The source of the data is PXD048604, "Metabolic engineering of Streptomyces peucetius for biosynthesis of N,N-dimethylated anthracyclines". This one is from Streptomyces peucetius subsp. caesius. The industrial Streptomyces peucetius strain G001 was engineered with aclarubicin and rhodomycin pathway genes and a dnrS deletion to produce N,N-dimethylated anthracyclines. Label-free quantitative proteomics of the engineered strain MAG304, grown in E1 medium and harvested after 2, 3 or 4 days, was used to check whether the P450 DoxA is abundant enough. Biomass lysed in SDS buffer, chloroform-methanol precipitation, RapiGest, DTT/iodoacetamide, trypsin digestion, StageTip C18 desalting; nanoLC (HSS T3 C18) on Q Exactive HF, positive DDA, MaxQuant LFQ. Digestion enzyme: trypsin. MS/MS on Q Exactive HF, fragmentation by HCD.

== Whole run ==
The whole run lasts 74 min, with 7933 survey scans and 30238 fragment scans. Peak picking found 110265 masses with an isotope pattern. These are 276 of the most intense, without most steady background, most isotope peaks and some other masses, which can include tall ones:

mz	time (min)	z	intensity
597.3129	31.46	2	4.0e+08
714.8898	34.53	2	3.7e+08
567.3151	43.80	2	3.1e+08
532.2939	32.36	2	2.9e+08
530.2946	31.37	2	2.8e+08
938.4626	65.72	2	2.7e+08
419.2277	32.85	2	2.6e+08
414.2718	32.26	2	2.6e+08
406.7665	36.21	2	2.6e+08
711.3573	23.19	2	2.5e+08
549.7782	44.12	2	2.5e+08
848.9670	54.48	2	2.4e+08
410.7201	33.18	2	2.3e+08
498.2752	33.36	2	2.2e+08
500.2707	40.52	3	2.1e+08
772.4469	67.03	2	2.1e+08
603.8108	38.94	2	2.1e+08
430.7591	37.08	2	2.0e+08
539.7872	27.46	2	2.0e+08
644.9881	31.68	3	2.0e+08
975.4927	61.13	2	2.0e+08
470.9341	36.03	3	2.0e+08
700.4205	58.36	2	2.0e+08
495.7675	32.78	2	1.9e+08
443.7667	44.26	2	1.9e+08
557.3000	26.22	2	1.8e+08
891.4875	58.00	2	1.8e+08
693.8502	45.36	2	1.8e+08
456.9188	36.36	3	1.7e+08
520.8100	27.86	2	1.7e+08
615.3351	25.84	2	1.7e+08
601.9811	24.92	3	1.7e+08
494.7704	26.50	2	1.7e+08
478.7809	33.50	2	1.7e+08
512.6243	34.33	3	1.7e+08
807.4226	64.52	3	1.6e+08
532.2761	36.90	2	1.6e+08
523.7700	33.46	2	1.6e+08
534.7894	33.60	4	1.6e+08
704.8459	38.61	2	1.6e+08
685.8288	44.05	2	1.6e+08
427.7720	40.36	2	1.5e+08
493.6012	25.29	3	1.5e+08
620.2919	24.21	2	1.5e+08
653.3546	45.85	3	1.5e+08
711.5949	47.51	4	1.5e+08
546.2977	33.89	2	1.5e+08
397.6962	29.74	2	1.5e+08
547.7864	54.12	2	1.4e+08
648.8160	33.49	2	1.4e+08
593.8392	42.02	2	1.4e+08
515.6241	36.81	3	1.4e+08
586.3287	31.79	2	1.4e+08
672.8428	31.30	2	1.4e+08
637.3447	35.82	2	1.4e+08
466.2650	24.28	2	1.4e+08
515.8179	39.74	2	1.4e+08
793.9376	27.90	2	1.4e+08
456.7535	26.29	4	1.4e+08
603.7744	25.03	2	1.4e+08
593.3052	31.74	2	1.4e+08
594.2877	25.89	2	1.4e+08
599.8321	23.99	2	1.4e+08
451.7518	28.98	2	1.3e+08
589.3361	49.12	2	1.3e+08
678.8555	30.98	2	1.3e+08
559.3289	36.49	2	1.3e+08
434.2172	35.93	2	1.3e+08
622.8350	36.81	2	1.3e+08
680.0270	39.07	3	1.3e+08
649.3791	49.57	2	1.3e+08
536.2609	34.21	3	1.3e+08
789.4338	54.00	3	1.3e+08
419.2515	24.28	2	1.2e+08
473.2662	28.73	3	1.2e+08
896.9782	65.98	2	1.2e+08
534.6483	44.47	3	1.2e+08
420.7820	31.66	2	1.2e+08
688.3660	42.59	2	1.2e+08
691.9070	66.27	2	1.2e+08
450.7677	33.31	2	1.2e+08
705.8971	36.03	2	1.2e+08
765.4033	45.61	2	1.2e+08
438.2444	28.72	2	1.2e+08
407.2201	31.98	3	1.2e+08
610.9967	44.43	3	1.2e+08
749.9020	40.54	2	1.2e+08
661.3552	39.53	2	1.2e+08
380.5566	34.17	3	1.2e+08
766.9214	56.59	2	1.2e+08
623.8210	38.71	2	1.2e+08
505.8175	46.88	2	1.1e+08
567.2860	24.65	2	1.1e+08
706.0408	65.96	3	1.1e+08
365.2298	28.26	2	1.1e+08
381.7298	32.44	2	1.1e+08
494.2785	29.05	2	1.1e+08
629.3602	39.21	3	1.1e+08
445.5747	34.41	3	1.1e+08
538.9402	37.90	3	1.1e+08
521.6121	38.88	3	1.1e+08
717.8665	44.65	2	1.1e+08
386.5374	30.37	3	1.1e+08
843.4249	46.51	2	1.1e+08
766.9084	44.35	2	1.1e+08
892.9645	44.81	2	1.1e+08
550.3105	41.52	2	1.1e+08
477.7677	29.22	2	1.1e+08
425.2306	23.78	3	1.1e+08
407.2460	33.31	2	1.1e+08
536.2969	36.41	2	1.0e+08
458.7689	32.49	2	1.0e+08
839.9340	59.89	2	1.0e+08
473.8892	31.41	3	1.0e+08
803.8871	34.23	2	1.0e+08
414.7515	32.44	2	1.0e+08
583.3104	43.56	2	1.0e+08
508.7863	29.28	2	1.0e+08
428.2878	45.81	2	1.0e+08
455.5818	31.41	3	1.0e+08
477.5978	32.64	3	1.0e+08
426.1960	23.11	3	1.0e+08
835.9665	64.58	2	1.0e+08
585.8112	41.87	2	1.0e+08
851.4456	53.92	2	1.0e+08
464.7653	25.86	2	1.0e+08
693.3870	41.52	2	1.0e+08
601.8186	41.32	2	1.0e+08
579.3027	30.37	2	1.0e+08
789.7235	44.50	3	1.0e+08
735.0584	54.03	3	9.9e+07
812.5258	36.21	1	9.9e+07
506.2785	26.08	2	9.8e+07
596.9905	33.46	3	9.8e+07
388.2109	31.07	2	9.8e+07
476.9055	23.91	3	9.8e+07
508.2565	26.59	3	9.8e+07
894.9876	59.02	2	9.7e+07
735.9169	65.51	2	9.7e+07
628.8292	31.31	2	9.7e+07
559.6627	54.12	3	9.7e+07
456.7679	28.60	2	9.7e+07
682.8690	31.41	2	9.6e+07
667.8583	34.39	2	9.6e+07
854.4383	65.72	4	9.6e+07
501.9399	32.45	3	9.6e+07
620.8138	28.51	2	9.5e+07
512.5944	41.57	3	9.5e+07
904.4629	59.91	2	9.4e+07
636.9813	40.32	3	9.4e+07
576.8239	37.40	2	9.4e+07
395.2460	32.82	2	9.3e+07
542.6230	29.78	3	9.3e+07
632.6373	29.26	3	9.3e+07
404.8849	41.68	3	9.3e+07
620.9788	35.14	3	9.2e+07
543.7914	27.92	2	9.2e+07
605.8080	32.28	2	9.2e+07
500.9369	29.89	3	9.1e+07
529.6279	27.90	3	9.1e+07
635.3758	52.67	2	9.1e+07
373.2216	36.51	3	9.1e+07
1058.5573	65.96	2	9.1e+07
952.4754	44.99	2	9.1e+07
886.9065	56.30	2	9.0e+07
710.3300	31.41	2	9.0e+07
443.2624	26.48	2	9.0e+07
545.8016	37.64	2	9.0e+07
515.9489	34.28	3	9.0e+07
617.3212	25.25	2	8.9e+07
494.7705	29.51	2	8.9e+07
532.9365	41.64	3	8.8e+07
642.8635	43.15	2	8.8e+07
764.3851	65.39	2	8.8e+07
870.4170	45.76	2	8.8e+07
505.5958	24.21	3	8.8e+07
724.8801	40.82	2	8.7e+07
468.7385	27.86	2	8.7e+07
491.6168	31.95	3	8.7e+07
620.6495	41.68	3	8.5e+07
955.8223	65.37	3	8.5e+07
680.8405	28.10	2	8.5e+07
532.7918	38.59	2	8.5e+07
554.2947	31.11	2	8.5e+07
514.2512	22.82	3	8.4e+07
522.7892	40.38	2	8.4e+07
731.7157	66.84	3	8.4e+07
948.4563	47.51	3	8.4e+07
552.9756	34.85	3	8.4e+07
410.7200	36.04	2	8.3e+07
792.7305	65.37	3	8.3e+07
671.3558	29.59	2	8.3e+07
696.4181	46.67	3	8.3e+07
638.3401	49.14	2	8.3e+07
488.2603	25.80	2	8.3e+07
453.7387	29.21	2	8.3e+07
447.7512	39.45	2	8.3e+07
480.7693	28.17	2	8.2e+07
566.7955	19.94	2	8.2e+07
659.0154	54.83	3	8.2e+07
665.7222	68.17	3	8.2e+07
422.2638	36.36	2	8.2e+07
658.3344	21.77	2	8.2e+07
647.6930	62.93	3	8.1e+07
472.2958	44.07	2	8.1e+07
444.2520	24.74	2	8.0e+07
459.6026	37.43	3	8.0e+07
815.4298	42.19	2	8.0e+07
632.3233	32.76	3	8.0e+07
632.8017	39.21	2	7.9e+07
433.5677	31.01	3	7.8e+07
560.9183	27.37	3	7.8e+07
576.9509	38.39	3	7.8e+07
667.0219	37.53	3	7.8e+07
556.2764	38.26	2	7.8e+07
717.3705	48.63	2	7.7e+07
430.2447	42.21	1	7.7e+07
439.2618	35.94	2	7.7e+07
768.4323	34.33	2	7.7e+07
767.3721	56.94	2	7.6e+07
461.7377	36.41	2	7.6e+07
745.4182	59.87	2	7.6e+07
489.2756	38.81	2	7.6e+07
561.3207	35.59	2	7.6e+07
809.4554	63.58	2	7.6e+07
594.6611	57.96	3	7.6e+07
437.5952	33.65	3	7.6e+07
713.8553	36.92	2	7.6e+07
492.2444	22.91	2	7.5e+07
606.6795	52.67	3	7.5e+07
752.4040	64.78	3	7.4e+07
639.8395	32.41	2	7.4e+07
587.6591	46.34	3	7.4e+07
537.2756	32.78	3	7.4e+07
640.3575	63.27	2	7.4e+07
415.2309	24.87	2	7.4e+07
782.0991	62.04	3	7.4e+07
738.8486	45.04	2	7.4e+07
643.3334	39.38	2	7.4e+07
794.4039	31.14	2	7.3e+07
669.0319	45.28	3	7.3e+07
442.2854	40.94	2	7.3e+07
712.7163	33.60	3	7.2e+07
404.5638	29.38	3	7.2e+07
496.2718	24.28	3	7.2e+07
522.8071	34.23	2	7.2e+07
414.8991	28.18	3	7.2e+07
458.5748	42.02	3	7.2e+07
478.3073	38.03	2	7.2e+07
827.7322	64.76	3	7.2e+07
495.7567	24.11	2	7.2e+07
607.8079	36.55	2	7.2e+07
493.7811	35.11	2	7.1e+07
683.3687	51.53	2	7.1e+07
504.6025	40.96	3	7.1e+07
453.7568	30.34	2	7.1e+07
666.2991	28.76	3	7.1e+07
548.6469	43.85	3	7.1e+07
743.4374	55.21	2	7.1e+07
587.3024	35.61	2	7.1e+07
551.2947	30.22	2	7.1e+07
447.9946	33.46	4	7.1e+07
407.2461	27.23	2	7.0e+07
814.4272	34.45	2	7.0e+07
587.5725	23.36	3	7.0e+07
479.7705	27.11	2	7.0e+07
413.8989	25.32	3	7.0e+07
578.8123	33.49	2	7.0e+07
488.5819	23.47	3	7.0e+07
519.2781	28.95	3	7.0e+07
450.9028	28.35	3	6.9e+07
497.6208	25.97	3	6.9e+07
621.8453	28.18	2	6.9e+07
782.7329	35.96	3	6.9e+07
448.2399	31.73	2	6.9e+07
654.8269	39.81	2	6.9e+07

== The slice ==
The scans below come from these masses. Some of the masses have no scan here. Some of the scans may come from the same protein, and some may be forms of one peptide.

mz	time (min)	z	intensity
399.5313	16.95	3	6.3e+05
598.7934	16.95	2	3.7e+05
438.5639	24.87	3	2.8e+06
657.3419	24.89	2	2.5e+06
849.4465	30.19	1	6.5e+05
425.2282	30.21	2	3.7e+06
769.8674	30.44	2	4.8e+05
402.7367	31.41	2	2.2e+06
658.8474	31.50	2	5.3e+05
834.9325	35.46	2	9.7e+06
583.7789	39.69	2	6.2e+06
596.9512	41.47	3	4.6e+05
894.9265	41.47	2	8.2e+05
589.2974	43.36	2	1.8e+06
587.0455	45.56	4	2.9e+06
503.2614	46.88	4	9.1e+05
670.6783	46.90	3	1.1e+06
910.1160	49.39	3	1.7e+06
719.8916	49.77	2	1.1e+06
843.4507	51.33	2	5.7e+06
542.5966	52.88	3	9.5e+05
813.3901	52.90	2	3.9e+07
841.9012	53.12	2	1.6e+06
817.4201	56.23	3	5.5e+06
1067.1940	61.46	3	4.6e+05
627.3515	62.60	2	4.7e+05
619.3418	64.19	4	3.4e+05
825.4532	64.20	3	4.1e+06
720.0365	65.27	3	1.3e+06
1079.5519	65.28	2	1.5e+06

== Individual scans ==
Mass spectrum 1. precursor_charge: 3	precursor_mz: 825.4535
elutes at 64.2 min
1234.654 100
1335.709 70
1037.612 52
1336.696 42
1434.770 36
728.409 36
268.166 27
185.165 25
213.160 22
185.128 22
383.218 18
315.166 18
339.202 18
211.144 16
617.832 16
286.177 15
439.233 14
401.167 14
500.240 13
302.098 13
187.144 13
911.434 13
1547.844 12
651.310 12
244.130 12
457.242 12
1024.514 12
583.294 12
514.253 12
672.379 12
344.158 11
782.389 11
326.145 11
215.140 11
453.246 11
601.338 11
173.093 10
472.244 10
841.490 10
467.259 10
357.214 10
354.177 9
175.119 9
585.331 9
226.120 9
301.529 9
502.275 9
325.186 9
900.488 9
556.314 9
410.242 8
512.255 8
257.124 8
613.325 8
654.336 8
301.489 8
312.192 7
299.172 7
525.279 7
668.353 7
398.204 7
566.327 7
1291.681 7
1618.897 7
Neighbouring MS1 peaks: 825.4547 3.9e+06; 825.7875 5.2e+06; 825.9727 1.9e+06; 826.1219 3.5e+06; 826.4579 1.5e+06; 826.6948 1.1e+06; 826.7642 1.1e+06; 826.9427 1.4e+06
Putative peptide: ALTAAGVSGGAALVTPLLEQAAEHAR - 99%
Fragment matches:
173.093 internal-TA
175.119 y1
185.128 b2
187.144 internal-LT-CO
211.144 internal-PL
215.140 internal-LT
226.120 internal-TAA-H2O
244.130 internal-TAA
257.124 internal-GGAA
268.166 b3-H2O
286.177 b3
299.172 internal-AAGV
312.192 internal-TPL
315.166 internal-AGVS
339.202 b4-H2O
357.214 b4
383.218 y3
410.242 b5-H2O
467.259 b6-H2O
512.255 y4
566.327 b7-H2O
583.294 y5
617.832 y11++
654.336 y6
668.353 y12++
782.389 y7
911.434 y8
1024.514 y9
1234.654 y11
1335.709 y12
1434.770 y13
1547.844 y14
1618.897 y15
Likely also present: IVADDVPVLPLWQGK (2+), giving b2 213.160, b5 514.253, y6 728.409, y7 841.490, y9 1037.612

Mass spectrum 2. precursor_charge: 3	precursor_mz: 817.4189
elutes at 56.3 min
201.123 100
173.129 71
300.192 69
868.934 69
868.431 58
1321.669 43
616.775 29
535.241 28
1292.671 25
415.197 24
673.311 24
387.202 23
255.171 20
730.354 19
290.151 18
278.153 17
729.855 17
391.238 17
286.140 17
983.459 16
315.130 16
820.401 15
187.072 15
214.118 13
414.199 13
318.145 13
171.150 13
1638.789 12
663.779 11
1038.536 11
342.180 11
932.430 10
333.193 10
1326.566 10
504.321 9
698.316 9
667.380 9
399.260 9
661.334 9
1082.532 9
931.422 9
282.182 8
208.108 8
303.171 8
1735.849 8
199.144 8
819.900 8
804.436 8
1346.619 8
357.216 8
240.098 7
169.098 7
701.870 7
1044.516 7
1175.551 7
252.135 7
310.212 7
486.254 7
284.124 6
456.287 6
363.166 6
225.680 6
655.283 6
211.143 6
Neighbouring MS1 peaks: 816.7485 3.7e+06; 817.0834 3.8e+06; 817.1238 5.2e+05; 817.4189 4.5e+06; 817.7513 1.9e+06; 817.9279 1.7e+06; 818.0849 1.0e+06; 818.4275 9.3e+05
Putative peptide: SLVVGEQPPGYPADAYHYILMK with an M+2 precursor - 99%
From: CoA ester lyase (OGH68_31135, A0ABY6IEN8)
Fragment matches:
169.098 internal-PA
171.150 internal-VV-CO
173.129 a2
187.072 internal-GE
199.144 internal-VV
201.123 b2
252.135 internal-PPG
278.153 y2
282.182 b3-H2O
284.124 internal-PAD
286.140 internal-VGE
300.192 b3
315.130 internal-GEQ
318.145 internal-PGY
391.238 y3
399.260 b4
414.199 internal-VGEQ
415.197 internal-PPGY
456.287 b5
504.321 y4
655.283 internal-PADAYH
661.334 y11++
667.380 y5
804.436 y6
819.900 y14++
820.401 y14++ isotope
868.431 y15++
868.934 y15++ isotope
1038.536 y8
1321.669 y11
1638.789 y14
1735.849 y15

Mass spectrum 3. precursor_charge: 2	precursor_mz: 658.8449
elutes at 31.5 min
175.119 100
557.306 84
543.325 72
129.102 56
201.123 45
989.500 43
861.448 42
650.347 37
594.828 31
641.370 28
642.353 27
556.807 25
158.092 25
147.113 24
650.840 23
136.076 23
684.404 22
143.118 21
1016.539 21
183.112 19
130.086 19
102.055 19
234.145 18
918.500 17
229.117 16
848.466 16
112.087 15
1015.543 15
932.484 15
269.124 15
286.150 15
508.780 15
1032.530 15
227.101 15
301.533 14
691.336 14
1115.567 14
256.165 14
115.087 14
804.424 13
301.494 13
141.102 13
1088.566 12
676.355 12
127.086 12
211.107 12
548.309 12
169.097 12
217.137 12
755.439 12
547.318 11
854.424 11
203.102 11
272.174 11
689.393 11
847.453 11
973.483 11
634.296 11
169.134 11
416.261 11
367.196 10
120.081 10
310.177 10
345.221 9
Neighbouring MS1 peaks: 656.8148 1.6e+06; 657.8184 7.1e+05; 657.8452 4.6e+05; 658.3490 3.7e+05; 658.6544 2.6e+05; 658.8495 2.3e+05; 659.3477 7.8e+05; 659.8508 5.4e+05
Putative peptide: EVVGAGGAEALTSR - 99%
Fragment matches:
102.055 a1
112.087 imm. R-NH3
158.092 y1-NH3
175.119 y1
201.123 a2
211.107 b2-H2O
229.117 b2
256.165 internal-VVG
310.177 b3-H2O
367.196 b4-H2O
547.318 y5
676.355 y6
804.424 y8
861.448 y9
932.484 y10
989.500 y11
1088.566 y12

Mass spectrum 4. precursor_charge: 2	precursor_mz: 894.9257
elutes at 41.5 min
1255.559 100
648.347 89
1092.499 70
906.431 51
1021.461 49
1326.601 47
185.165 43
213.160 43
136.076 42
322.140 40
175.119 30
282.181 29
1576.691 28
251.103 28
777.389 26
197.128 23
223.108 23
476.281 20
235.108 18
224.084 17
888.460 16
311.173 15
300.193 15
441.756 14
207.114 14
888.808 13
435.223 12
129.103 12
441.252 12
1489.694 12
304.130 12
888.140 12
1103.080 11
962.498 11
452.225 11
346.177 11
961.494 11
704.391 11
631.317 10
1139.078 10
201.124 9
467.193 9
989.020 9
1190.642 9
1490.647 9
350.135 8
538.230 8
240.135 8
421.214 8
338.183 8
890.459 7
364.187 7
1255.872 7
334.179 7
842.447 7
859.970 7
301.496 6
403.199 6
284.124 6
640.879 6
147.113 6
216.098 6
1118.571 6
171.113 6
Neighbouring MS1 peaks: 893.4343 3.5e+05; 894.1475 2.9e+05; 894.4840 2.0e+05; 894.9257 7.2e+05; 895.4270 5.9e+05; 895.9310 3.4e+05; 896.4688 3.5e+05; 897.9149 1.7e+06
Putative peptide: VLSYAYADEEPVNYR - 99%
Fragment matches:
136.076 imm. Y
175.119 y1
185.165 a2
197.128 internal-PV
201.124 internal-LS
207.114 internal-YA-CO
213.160 b2
223.108 internal-SY-CO
235.108 internal-YA
251.103 internal-SY
282.181 b3-H2O
300.193 b3
304.130 internal-SYA-H2O
311.173 internal-PVN
322.140 internal-SYA
338.183 y2
346.177 internal-LSY-H2O
350.135 internal-YAD
364.187 internal-LSY
435.223 internal-LSYA
452.225 y3
631.317 y5-NH3
648.347 y5
777.389 y6
906.431 y7
1021.461 y8
1092.499 y9
1255.559 y10
1326.601 y11
1576.691 y13
Likely also present: GSRPVRLDTVVVSSQHAADIDLTSR (3+), giving y4 476.281, y6 704.391, y8 890.459, y9 961.494

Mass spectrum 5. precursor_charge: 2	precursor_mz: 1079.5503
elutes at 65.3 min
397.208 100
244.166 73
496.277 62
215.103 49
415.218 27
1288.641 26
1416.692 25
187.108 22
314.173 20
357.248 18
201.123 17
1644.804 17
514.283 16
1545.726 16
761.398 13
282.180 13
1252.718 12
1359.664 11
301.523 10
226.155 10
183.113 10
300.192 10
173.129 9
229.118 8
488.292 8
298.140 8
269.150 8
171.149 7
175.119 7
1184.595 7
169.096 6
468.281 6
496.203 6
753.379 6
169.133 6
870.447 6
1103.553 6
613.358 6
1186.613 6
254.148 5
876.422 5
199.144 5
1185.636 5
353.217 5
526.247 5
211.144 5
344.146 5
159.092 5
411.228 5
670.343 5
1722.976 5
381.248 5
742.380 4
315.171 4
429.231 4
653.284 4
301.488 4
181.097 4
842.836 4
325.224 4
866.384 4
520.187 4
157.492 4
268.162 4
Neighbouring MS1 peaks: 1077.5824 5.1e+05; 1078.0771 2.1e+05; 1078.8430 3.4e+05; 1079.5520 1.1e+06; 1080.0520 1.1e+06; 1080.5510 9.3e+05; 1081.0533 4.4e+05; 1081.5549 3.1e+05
Putative peptide: DVVTVVEGAGQNLDC(cam)IMLPK - 99%
From: CoA ester lyase (OGH68_31135, A0ABY6IEN8)
Fragment matches:
171.149 internal-VV-CO
173.129 internal-VT-CO
183.113 internal-VT-H2O
187.108 a2
199.144 internal-VV
201.123 internal-VT
211.144 internal-LP
215.103 b2
226.155 y2-H2O
229.118 internal-VE
244.166 y2
282.180 internal-VVT-H2O
300.192 internal-VVT
314.173 b3
357.248 y3
397.208 b4-H2O
415.218 b4
429.231 internal-TVVE
488.292 y4
496.277 b5-H2O
514.283 b5
520.187 internal-DC(cam)IM
613.358 b6
761.398 y6
870.447 b9
876.422 y7
1103.553 y9
1288.641 y11
1359.664 y12
1416.692 y13
1545.726 y14
1644.804 y15

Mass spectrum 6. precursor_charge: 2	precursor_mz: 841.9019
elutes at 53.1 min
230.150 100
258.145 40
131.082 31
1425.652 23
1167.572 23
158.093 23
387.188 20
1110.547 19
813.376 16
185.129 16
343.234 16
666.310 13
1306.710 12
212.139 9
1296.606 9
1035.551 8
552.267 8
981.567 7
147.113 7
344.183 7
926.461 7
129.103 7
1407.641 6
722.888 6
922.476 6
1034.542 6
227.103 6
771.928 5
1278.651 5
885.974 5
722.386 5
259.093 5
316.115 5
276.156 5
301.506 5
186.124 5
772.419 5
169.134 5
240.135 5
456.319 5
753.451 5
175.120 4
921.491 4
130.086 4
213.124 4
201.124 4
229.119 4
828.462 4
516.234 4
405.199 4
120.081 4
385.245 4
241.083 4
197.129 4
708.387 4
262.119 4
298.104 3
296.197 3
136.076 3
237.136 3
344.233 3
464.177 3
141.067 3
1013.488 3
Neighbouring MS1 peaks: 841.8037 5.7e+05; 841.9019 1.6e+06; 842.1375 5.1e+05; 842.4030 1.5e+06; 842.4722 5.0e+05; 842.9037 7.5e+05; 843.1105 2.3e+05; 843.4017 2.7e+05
Putative peptide: (cam)-TVEEGPSLFNFEEK - 70%; something else - 30%
From: DUF4287 domain-containing protein (OGH68_14180, A0ABY6I9V4), if the peptide is right
Fragment matches:
120.081 imm. F
129.103 y1-H2O
130.086 y1-NH3
131.082 a1
147.113 y1
201.124 internal-SL
229.119 internal-VE
230.150 a2
240.135 b2-H2O
241.083 internal-EE-H2O
258.145 b2
259.093 internal-EE
262.119 internal-FN
276.156 y2
298.104 internal-EEG-H2O
316.115 internal-EEG
387.188 b3
405.199 y3
516.234 b4
552.267 y4
666.310 y5
813.376 y6
926.461 y7
1013.488 y8
1110.547 y9
1167.572 y10
1296.606 y11
1407.641 b12
1425.652 y12

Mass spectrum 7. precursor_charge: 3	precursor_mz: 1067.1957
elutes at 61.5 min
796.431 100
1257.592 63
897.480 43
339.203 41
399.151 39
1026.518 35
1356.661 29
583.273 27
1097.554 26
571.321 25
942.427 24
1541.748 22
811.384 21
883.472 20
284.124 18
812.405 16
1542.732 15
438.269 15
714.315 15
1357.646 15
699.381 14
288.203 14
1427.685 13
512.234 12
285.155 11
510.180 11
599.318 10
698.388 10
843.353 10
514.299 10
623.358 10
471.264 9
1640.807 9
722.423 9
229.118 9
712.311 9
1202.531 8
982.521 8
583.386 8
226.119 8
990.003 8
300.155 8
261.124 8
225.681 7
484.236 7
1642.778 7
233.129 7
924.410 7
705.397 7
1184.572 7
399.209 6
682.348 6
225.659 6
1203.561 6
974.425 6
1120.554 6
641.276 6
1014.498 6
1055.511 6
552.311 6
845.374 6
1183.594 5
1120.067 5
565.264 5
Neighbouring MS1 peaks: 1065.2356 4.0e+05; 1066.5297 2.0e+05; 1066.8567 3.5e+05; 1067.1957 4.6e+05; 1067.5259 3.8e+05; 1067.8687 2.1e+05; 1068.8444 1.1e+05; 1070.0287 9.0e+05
Putative peptide: VEPDADLAM(ox)PYPLQVNAVC(cam)AETPQGPELR with an M+3 precursor - 90%
Fragment matches:
226.119 internal-PQ
229.118 b2
233.129 internal-PY-CO
261.124 internal-PY
284.124 internal-PDA
285.155 internal-VNA
288.203 y2
300.155 internal-ADL
339.203 internal-PLQ
399.151 internal-PDAD
438.269 internal-PLQV
471.264 internal-PYPL
512.234 b5
514.299 y4
552.311 internal-PLQVN
571.321 y5
583.273 internal-PDADLA
599.318 internal-PYPLQ
682.348 y6-NH3
698.388 internal-PYPLQV
699.381 y6
796.431 y7
811.384 b8
812.405 y15-NH3++
897.480 y8
990.003 y18++
1026.518 y9
1097.554 y10
1120.067 y20++
1184.572 y21-H2O++
1257.592 y11
1356.661 y12
1427.685 y13
1541.748 y14
1640.807 y15

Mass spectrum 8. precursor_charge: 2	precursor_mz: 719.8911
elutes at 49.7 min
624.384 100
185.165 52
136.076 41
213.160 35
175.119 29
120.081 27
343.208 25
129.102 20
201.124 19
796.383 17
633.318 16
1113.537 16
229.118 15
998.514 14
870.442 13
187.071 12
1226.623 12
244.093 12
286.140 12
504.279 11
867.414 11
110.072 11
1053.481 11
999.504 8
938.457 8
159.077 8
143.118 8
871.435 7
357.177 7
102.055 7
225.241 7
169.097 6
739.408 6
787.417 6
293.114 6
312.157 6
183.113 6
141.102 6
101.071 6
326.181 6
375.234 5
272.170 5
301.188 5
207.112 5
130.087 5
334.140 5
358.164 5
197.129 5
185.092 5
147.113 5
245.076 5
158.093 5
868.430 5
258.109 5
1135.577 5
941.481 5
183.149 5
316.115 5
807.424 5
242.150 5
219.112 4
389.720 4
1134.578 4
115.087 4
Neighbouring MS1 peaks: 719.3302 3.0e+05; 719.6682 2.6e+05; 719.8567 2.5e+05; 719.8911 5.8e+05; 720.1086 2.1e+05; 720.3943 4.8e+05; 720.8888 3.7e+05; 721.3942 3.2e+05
Putative peptide: LVLDGAMDPALPAR - 99%
From: Alpha/beta hydrolase (OGH68_20205, A0ABY6I986)
Fragment matches:
141.102 internal-PA-CO
158.093 y1-NH3
169.097 internal-PA
175.119 y1
185.165 a2
201.124 internal-LD-CO
213.160 b2
229.118 internal-LD
244.093 internal-DGA
286.140 internal-LDG
326.181 y3-NH3
343.208 y3
357.177 internal-LDGA
624.384 y6
739.408 y7
870.442 y8
941.481 y9
998.514 y10
1113.537 y11
1226.623 y12

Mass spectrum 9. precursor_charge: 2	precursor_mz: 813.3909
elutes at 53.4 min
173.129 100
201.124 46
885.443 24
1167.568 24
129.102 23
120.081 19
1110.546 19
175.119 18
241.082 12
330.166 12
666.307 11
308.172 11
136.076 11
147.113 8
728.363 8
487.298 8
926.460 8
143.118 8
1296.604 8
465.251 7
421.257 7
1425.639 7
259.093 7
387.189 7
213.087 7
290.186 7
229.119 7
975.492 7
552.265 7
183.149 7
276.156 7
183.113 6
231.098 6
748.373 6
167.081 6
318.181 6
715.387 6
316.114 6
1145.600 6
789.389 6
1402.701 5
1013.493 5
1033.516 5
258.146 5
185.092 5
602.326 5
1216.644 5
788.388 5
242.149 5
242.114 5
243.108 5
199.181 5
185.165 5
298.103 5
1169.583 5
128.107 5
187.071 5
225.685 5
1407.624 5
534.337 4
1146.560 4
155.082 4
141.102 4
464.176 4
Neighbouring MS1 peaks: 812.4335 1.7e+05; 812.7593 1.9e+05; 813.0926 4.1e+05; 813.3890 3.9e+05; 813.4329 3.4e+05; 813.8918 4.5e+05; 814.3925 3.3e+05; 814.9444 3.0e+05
Putative peptide: TVEEGPSLFNFEEK - 99%
From: DUF4287 domain-containing protein (OGH68_14180, A0ABY6I9V4)
Fragment matches:
120.081 imm. F
129.102 y1-H2O
147.113 y1
155.082 internal-GP
167.081 internal-PS-H2O
173.129 a2
183.113 b2-H2O
185.092 internal-PS
187.071 internal-EG
201.124 b2
229.119 internal-VE
231.098 internal-EE-CO
241.082 internal-EE-H2O
242.114 internal-GPS
258.146 y2-H2O
259.093 internal-EE
276.156 y2
298.103 internal-EEG-H2O
316.114 internal-EEG
330.166 b3
387.189 y3-H2O
552.265 y4
666.307 y5
926.460 y7
1013.493 y8
1110.546 y9
1167.568 y10
1296.604 y11
1425.639 y12
Likely also present: VAHLIATNEVLQNFPADDLQAR (3+), giving y1 175.119, b3 308.172, b4 421.257, y4 487.298, b5 534.337, y5 602.326, y7 788.388, y8 885.443, y10 1146.560

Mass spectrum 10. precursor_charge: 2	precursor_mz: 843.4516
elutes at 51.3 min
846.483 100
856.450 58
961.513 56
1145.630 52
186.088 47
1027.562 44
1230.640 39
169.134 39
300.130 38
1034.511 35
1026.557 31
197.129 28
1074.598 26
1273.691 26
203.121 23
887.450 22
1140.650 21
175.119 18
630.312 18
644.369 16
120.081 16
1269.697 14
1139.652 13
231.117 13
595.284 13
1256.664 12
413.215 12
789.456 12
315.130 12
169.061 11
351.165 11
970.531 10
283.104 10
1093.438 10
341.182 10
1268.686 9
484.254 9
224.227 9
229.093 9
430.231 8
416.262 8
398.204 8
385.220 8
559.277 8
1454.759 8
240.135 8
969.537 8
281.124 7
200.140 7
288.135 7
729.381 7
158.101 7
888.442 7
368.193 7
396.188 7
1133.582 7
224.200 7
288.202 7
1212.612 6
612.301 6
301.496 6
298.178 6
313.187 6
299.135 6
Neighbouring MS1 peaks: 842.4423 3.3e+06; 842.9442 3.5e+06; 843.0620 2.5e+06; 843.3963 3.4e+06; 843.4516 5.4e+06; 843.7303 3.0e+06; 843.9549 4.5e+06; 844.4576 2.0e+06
Putative peptide: ANNLQAIDGPYLQIR - 99%
From: CoA ester lyase (OGH68_31135, A0ABY6IEN8)
Fragment matches:
169.061 b2-NH3
175.119 y1
186.088 b2
229.093 internal-NN
283.104 b3-NH3
288.202 y2
300.130 b3
313.187 internal-LQA
385.220 a4
396.188 b4-NH3
413.215 b4
416.262 y3
595.284 b6-NH3
789.456 y6
846.483 y7
961.513 y8
1074.598 y9
1145.630 y10
1256.664 y11-NH3
1273.691 y11

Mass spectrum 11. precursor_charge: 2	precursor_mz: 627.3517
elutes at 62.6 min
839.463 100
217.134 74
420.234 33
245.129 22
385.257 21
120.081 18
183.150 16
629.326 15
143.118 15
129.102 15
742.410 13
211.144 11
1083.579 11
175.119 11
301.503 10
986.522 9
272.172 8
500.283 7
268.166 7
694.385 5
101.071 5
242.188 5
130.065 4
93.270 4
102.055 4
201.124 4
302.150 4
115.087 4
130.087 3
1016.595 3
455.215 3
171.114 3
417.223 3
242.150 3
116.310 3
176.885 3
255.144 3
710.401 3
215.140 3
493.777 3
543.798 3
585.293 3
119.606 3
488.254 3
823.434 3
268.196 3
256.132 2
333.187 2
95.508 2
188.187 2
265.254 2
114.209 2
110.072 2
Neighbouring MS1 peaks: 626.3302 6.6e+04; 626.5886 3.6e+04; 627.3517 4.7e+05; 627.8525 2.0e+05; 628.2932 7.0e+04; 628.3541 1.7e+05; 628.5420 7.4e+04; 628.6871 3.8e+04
Putative peptide: GLPFPLEDIPR - 99%
Fragment matches:
102.055 imm. E
120.081 imm. F
143.118 a2
171.114 b2
175.119 y1
183.150 internal-LP-CO
211.144 internal-LP
217.134 internal-PF-CO
245.129 internal-PF
255.144 y2-NH3
268.166 b3
272.172 y2
385.257 y3
420.234 y7++
455.215 internal-PLED
500.283 y4
629.326 y5
742.410 y6
839.463 y7
986.522 y8
1083.579 y9

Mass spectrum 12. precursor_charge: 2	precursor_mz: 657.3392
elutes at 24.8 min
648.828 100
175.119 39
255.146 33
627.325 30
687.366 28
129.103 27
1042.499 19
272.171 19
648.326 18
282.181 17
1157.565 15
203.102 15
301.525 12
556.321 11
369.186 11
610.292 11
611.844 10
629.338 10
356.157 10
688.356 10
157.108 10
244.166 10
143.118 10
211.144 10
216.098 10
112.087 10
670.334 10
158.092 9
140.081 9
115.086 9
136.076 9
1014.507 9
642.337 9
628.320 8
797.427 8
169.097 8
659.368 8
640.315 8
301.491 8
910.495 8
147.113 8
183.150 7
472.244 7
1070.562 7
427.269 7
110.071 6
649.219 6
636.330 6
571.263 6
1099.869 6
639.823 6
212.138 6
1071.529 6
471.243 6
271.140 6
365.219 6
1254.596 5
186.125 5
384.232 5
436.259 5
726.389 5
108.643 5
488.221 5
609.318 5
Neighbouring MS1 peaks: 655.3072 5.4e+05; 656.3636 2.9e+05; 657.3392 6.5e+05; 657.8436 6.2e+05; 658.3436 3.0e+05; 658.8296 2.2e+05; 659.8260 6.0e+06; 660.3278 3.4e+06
Putative peptide: RSC(cam)LAVPGSNPR - 90%
From: CoA ester lyase (OGH68_31135, A0ABY6IEN8)
Fragment matches:
112.087 imm. R-NH3
157.108 y1-H2O
158.092 y1-NH3
175.119 y1
255.146 y2-NH3
272.171 y2
356.157 internal-PGSN
369.186 y3-NH3
571.263 b5-NH3
609.318 y6-H2O
610.292 y6-NH3
627.325 y6
648.326 precursor-H2O++
648.828 precursor-NH3++
659.368 a6
670.334 b6-NH3
687.366 b6
726.389 y7
797.427 y8
910.495 y9
1014.507 a10
1042.499 b10
1070.562 y10
1157.565 y11

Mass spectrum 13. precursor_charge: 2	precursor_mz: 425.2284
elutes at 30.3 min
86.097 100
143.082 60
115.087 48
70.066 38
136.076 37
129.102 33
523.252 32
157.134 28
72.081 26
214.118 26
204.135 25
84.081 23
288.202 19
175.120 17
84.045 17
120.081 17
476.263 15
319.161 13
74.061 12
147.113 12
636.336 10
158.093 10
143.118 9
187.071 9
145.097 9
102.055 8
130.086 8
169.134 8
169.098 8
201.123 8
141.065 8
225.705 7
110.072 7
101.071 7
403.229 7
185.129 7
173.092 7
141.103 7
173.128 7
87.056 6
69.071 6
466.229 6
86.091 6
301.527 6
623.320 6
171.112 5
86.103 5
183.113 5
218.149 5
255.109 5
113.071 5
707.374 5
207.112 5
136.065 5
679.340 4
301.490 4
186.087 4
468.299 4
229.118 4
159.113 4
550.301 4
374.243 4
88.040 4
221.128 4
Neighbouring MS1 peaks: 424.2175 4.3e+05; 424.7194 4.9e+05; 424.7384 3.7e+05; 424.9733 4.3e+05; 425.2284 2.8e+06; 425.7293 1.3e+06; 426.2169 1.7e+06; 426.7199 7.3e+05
Putative peptide: AAALGFDGK - 99%
From: CoA ester lyase (OGH68_31135, A0ABY6IEN8)
Fragment matches:
84.081 imm. K-NH3
86.097 imm. L/I
88.040 imm. D
115.087 a2
120.081 imm. F
129.102 y1-H2O
130.086 y1-NH3
143.082 b2
143.118 internal-LG-CO
147.113 y1
157.134 internal-AL-CO
171.112 internal-LG
185.129 internal-AL
204.135 y2
214.118 b3
319.161 y3
466.229 y4
523.252 y5
636.336 y6
707.374 y7

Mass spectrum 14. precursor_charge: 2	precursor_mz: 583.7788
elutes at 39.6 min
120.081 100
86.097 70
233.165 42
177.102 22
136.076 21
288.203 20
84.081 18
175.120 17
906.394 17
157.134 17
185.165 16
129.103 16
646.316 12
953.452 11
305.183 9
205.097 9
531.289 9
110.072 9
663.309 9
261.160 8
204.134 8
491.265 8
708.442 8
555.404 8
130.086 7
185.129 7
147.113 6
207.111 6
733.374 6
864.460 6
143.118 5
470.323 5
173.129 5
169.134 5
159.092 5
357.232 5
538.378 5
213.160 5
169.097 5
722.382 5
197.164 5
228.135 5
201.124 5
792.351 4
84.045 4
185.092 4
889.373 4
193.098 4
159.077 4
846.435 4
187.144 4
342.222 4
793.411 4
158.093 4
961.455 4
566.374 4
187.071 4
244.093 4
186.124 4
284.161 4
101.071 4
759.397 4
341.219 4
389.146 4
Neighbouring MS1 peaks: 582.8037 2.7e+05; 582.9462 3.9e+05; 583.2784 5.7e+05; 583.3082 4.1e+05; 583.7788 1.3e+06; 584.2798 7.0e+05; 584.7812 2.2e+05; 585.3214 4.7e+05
Putative peptide: FLNEGDWTGK - 99%
From: CoA ester lyase (OGH68_31135, A0ABY6IEN8)
Fragment matches:
84.045 imm. E-H2O
84.081 imm. K-NH3
86.097 imm. L/I
120.081 imm. F
129.103 y1-H2O
130.086 y1-NH3
147.113 y1
159.077 internal-TG
159.092 imm. W
186.124 y2-H2O
187.071 internal-EG
204.134 y2
228.135 internal-LN
233.165 a2
244.093 internal-NE
261.160 b2
305.183 y3
491.265 y4
663.309 y6
792.351 y7
889.373 y8-NH3
906.394 y8

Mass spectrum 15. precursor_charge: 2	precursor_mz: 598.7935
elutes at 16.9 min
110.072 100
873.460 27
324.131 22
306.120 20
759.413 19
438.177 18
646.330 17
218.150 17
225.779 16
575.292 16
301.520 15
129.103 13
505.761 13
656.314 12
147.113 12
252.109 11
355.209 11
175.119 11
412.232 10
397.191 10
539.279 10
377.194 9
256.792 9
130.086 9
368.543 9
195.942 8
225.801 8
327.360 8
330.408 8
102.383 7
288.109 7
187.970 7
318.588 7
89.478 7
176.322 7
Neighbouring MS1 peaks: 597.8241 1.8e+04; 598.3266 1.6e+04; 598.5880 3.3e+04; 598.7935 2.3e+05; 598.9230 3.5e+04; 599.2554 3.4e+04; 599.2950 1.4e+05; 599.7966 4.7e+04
Putative peptide: GEHNLAYGHAK - 99%
From: DUF4287 domain-containing protein (OGH68_14180, A0ABY6I9V4)
Fragment matches:
110.072 imm. H
129.103 y1-H2O
130.086 y1-NH3
147.113 y1
218.150 y2
252.109 internal-HN
306.120 b3-H2O
324.131 b3
355.209 y3
412.232 y4
438.177 b4
505.761 y9++
575.292 y5
646.330 y6
759.413 y7
873.460 y8

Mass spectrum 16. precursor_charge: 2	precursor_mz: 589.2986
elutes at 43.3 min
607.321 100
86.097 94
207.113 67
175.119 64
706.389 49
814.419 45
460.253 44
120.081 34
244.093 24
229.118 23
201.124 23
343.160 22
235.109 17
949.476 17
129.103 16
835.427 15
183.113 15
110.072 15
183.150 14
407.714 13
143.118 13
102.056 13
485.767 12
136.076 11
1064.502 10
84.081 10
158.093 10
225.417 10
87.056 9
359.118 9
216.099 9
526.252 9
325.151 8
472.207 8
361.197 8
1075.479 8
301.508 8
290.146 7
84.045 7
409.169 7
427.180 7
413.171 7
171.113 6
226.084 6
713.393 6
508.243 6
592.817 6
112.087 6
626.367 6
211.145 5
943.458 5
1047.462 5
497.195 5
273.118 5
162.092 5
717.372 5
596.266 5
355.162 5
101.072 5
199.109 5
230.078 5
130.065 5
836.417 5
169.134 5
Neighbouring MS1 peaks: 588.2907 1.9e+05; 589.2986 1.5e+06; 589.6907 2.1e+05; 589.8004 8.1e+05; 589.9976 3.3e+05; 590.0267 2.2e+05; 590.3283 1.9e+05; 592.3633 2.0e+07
Putative peptide: LDNEVFGLDR - 99%
Fragment matches:
84.045 imm. E-H2O
86.097 imm. L/I
87.056 imm. N
102.056 imm. E
112.087 imm. R-NH3
120.081 imm. F
143.118 internal-GL-CO
158.093 y1-NH3
171.113 internal-GL
175.119 y1
201.124 a2
216.099 internal-NE-CO
226.084 internal-NE-H2O
229.118 b2
230.078 internal-DN
244.093 internal-NE
273.118 y2-NH3
290.146 y2
325.151 b3-H2O
343.160 b3
359.118 internal-DNE
460.253 y4
472.207 b4
607.321 y5
706.389 y6
835.427 y7
949.476 y8
1064.502 y9

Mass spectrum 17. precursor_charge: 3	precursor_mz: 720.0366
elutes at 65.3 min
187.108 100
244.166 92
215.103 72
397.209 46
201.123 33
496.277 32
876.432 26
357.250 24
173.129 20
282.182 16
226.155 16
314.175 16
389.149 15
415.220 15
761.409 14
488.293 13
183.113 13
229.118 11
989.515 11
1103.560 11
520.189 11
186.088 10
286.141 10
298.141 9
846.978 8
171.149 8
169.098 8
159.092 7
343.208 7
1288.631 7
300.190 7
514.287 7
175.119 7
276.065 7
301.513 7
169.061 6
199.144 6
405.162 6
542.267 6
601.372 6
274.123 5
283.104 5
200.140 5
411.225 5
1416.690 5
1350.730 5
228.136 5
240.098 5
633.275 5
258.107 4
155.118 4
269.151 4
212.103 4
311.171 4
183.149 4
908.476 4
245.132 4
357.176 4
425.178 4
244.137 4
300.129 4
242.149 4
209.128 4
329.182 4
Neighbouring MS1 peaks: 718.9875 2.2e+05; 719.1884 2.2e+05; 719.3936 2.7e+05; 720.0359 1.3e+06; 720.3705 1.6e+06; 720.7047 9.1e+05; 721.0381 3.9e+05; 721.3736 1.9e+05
Same neutral mass as scan 5, in a different charge state and at about the same time. Shared peaks include that scan's y2, y3, y4, y6, y7, y9, y11 and y13.
Putative peptide: DVVTVVEGAGQNLDC(cam)IMLPK - 99%
From: CoA ester lyase (OGH68_31135, A0ABY6IEN8)
Fragment matches:
171.149 internal-VV-CO
173.129 internal-VT-CO
183.113 internal-VT-H2O
186.088 internal-GQ
187.108 a2
199.144 internal-VV
200.140 internal-NL-CO
201.123 internal-VT
215.103 b2
226.155 y2-H2O
228.136 internal-NL
229.118 internal-VE
240.098 internal-EGA-H2O
244.166 y2
245.132 internal-IM
258.107 internal-EGA
274.123 internal-C(cam)I
276.065 internal-DC(cam)
282.182 internal-VVT-H2O
286.141 internal-VEG
300.129 internal-GQN
300.190 internal-VVT
314.175 b3
357.176 internal-VEGA
357.250 y3
389.149 internal-LDC(cam)
397.209 b4-H2O
405.162 internal-C(cam)IM
415.220 b4
488.293 y4
496.277 b5-H2O
514.287 b5
520.189 internal-DC(cam)IM
601.372 y5
761.409 y6
876.432 y7
989.515 y8
1103.560 y9
1288.631 y11
1416.690 y13

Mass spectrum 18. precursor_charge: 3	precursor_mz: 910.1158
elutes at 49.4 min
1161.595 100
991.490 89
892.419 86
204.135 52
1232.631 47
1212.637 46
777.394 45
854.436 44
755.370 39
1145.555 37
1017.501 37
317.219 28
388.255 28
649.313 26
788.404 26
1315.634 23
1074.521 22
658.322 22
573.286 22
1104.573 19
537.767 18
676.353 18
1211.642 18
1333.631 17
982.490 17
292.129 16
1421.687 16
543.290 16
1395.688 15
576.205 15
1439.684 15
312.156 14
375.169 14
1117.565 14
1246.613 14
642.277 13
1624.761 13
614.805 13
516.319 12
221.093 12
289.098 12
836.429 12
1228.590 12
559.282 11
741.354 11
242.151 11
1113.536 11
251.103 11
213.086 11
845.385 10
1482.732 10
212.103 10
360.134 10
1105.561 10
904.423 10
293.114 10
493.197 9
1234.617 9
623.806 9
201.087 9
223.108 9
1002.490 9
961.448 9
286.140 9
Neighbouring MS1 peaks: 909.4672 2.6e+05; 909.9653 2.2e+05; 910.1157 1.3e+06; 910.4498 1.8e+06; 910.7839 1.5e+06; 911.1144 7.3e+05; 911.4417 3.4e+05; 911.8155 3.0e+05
Putative peptide: LGSREPDVYGATSYAGLVDTC(cam)QALGK - 99%
Fragment matches:
204.135 y2
213.086 internal-PD
221.093 internal-YG
223.108 internal-SY-CO
242.151 internal-AGL
251.103 internal-SY
289.098 internal-C(cam)Q
292.129 internal-YGA
312.156 internal-PDV
317.219 y3
360.134 internal-C(cam)QA
388.255 y4
516.319 y5
537.767 b10++
543.290 b5
573.286 b11++
614.805 b12-H2O++
623.806 b12++
658.322 b13-H2O++
676.353 y6
755.370 b7
777.394 y7
836.429 b8-H2O
854.436 b8
892.419 y8
991.490 y9
1017.501 b9
1074.521 b10
1104.573 y10
1117.565 a11
1145.555 b11
1161.595 y11
1228.590 b12-H2O
1232.631 y12
1246.613 b12
1315.634 b13-H2O
1333.631 b13
1395.688 y13
1482.732 y14
1624.761 b16

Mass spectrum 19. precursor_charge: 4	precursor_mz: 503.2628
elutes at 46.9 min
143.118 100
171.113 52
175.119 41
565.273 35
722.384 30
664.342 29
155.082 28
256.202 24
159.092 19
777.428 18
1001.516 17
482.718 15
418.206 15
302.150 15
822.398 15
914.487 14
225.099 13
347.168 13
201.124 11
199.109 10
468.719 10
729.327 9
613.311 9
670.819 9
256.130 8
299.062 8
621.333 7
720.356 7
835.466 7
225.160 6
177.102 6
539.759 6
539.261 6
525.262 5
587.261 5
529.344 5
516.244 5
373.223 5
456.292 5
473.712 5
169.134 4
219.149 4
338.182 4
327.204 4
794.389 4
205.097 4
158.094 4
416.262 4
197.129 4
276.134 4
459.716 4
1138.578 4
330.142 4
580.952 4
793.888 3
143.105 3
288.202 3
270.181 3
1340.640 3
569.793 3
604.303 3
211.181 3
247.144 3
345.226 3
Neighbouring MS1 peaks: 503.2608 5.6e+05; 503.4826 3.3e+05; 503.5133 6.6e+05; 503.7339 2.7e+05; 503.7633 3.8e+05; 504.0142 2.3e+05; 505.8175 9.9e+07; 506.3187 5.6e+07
Putative peptide: AVVPGFVDSHSHLVFAGDR - 99%
Fragment matches:
143.118 a2
155.082 internal-PG
158.094 y1-NH3
169.134 internal-VP-CO
171.113 b2
175.119 y1
177.102 internal-GF-CO
197.129 internal-VP
205.097 internal-GF
219.149 internal-FV-CO
225.099 internal-SH
247.144 internal-FV
270.181 b3
276.134 internal-FAG
302.150 internal-PGF
330.142 y3-NH3
338.182 internal-SHL
347.168 y3
418.206 y4
516.244 internal-PGFVD
565.273 y5
569.793 y10++
580.952 y16+++
604.303 y11-H2O++
613.311 y11++
664.342 y6
670.819 y12++
720.356 y13++
777.428 y7
793.888 y14++
794.389 y14++ isotope
822.398 y15++
914.487 y8
1001.516 y9
1138.578 y10
1340.640 y12

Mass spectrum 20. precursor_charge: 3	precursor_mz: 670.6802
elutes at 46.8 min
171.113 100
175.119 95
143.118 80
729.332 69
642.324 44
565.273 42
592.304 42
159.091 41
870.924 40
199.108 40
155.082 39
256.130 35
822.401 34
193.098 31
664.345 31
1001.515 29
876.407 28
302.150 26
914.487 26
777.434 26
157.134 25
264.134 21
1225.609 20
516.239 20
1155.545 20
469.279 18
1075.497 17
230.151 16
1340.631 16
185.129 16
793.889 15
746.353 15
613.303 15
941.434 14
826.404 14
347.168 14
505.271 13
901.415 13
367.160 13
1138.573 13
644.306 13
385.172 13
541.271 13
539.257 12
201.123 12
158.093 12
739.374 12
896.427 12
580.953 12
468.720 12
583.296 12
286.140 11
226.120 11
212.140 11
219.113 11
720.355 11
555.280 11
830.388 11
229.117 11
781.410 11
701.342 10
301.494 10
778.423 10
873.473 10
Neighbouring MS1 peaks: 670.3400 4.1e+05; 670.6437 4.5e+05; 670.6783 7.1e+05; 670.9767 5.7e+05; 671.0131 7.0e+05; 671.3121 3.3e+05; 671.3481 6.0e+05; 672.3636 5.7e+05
Same neutral mass as scan 19, in a different charge state and at about the same time. Shared peaks include that scan's y9, y10, y11++, y12, y13++, y14++, y15++ and y16+++.
Putative peptide: AVVPGFVDSHSHLVFAGDR - 99%
Fragment matches:
143.118 a2
155.082 internal-PG
158.093 y1-NH3
171.113 b2
175.119 y1
219.113 internal-FA
302.150 internal-PGF
347.168 y3
565.273 y5
580.953 y16+++
613.303 y11++
664.345 y6
720.355 y13++
777.434 y7
793.889 y14++
822.401 y15++
870.924 y16++
914.487 y8
1001.515 y9
1138.573 y10
1225.609 y11
1340.631 y12

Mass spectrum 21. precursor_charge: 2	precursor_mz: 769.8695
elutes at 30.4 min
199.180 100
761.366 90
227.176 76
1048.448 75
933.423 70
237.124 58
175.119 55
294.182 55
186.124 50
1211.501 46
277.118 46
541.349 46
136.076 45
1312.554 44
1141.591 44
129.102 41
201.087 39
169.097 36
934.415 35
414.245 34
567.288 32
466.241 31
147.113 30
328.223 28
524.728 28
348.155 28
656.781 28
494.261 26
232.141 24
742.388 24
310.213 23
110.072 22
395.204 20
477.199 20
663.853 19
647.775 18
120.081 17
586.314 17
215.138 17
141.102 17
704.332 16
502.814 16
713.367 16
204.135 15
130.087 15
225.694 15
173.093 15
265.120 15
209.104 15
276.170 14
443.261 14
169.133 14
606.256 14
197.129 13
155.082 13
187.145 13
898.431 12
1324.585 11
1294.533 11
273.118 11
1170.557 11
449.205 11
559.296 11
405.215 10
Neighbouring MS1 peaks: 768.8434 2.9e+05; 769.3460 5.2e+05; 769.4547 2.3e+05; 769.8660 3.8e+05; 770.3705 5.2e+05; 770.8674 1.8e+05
Putative peptide: LLTYDGDGHTAYGR - 99%
From: Alpha/beta hydrolase (OGH68_20205, A0ABY6I986)
Fragment matches:
110.072 imm. H
136.076 imm. Y
155.082 internal-TA-H2O
173.093 internal-TA
175.119 y1
187.145 internal-LT-CO
197.129 internal-LT-H2O
199.180 a2
215.138 internal-LT
227.176 b2
232.141 y2
237.124 internal-TY-CO
265.120 internal-TY
310.213 b3-H2O
328.223 b3
395.204 y3
466.241 y4
524.728 y10++
567.288 y5
606.256 y11++
647.775 y12-H2O++
656.781 y12++
761.366 y7
933.423 y9
1048.448 y10
1211.501 y11
1312.554 y12

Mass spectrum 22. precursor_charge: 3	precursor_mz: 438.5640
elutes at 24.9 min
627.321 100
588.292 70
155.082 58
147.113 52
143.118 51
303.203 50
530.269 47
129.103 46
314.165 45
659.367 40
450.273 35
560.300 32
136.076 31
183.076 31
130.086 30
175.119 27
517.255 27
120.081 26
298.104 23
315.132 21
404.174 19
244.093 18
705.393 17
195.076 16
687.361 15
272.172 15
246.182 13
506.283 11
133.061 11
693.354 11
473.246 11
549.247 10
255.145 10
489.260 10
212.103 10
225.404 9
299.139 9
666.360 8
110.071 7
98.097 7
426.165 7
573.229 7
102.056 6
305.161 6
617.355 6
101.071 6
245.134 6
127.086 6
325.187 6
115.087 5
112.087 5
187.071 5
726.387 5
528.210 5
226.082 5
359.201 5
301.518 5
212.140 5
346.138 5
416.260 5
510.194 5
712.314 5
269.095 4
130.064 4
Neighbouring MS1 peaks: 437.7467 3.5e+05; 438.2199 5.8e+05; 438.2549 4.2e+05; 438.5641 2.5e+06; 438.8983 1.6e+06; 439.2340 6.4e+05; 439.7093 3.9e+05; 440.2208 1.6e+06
Same neutral mass as scan 12, in a different charge state and at about the same time. The peaks in common include scan 12's b6, y1, y2, y6 and y7.
Putative peptide: RSC(cam)LAVPGSNPR - 99%
From: CoA ester lyase (OGH68_31135, A0ABY6IEN8)
Fragment matches:
112.087 imm. R-NH3
175.119 y1
255.145 y2-NH3
272.172 y2
305.161 y6-H2O++
314.165 y6++
325.187 internal-AVPG
404.174 b3
473.246 y4
489.260 a4
517.255 b4
530.269 y5
560.300 a5
588.292 b5
627.321 y6
659.367 a6
687.361 b6
726.387 y7

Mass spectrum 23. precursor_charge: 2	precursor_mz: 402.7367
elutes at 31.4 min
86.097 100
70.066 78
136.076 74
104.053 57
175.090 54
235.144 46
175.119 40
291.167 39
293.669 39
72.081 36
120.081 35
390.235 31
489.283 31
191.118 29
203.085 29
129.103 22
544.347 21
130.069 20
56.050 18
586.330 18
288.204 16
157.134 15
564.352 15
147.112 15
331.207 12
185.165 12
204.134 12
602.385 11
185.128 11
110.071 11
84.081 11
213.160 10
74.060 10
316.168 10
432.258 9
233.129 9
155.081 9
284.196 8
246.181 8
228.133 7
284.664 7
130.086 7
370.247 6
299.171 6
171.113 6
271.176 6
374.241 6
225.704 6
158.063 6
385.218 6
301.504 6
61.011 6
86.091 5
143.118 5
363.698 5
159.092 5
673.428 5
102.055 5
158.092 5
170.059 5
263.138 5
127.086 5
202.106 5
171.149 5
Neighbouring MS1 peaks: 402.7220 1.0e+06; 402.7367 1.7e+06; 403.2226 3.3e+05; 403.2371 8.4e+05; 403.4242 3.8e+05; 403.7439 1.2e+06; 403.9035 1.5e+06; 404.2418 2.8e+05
Putative peptide: MALVVSGK - 99%
From: CoA ester lyase (OGH68_31135, A0ABY6IEN8)
Fragment matches:
72.081 imm. V
84.081 imm. K-NH3
86.097 imm. L/I
104.053 imm. M
129.103 y1-H2O
130.086 y1-NH3
147.112 y1
175.090 a2
203.085 b2
204.134 y2
284.196 internal-ALV
291.167 y3
316.168 b3
390.235 y4
602.385 y6
673.428 y7

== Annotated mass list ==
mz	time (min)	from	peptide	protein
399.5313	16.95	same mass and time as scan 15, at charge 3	GEHNLAYGHAK	DUF4287 domain-containing protein (A0ABY6I9V4)
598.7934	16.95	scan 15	GEHNLAYGHAK	DUF4287 domain-containing protein (A0ABY6I9V4)
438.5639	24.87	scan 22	RSC(cam)LAVPGSNPR	CoA ester lyase (A0ABY6IEN8)
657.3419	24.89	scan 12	RSC(cam)LAVPGSNPR	CoA ester lyase (A0ABY6IEN8)
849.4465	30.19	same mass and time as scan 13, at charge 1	AAALGFDGK	CoA ester lyase (A0ABY6IEN8)
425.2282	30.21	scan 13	AAALGFDGK	CoA ester lyase (A0ABY6IEN8)
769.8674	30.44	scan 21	LLTYDGDGHTAYGR	Alpha/beta hydrolase (A0ABY6I986)
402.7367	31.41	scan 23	MALVVSGK	CoA ester lyase (A0ABY6IEN8)
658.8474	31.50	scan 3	EVVGAGGAEALTSR	-
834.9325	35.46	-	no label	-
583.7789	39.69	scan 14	FLNEGDWTGK	CoA ester lyase (A0ABY6IEN8)
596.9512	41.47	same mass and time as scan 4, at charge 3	VLSYAYADEEPVNYR	-
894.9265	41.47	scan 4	VLSYAYADEEPVNYR	-
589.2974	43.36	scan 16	LDNEVFGLDR	-
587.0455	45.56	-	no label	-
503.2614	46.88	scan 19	AVVPGFVDSHSHLVFAGDR	-
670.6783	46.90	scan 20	AVVPGFVDSHSHLVFAGDR	-
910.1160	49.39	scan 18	LGSREPDVYGATSYAGLVDTC(cam)QALGK	-
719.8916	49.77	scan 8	LVLDGAMDPALPAR	Alpha/beta hydrolase (A0ABY6I986)
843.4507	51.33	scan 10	ANNLQAIDGPYLQIR	CoA ester lyase (A0ABY6IEN8)
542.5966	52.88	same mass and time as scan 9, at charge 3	TVEEGPSLFNFEEK	DUF4287 domain-containing protein (A0ABY6I9V4)
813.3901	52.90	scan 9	TVEEGPSLFNFEEK	DUF4287 domain-containing protein (A0ABY6I9V4)
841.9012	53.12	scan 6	(cam)-TVEEGPSLFNFEEK (uncertain)	DUF4287 domain-containing protein (A0ABY6I9V4), if the peptide is right
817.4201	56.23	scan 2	SLVVGEQPPGYPADAYHYILMK with an M+2 precursor	CoA ester lyase (A0ABY6IEN8)
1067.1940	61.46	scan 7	VEPDADLAM(ox)PYPLQVNAVC(cam)AETPQGPELR with an M+3 precursor	-
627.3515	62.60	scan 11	GLPFPLEDIPR	-
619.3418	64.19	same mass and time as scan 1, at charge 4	ALTAAGVSGGAALVTPLLEQAAEHAR	-
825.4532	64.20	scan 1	ALTAAGVSGGAALVTPLLEQAAEHAR	-
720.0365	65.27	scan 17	DVVTVVEGAGQNLDC(cam)IMLPK	CoA ester lyase (A0ABY6IEN8)
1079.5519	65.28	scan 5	DVVTVVEGAGQNLDC(cam)IMLPK	CoA ester lyase (A0ABY6IEN8)

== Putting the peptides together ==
- Scans 2, 5, 10, 12, 13, 14, 17, 22 and 23: 7 peptides of CoA ester lyase (OGH68_31135, A0ABY6IEN8). These scans cover residues 12-23, 59-68, 85-104, 175-196, 203-217, 229-237 and 297-304 of its 321 residues.
- Scans 8 and 21: 2 peptides of Alpha/beta hydrolase (OGH68_20205, A0ABY6I986). These scans cover residues 247-260 and 474-487 of its 512 residues.
- Scans 9 and 15: 2 peptides of DUF4287 domain-containing protein (OGH68_14180, A0ABY6I9V4). These scans cover residues 31-44 and 50-60 of its 76 residues. Scan 6 may belong here too.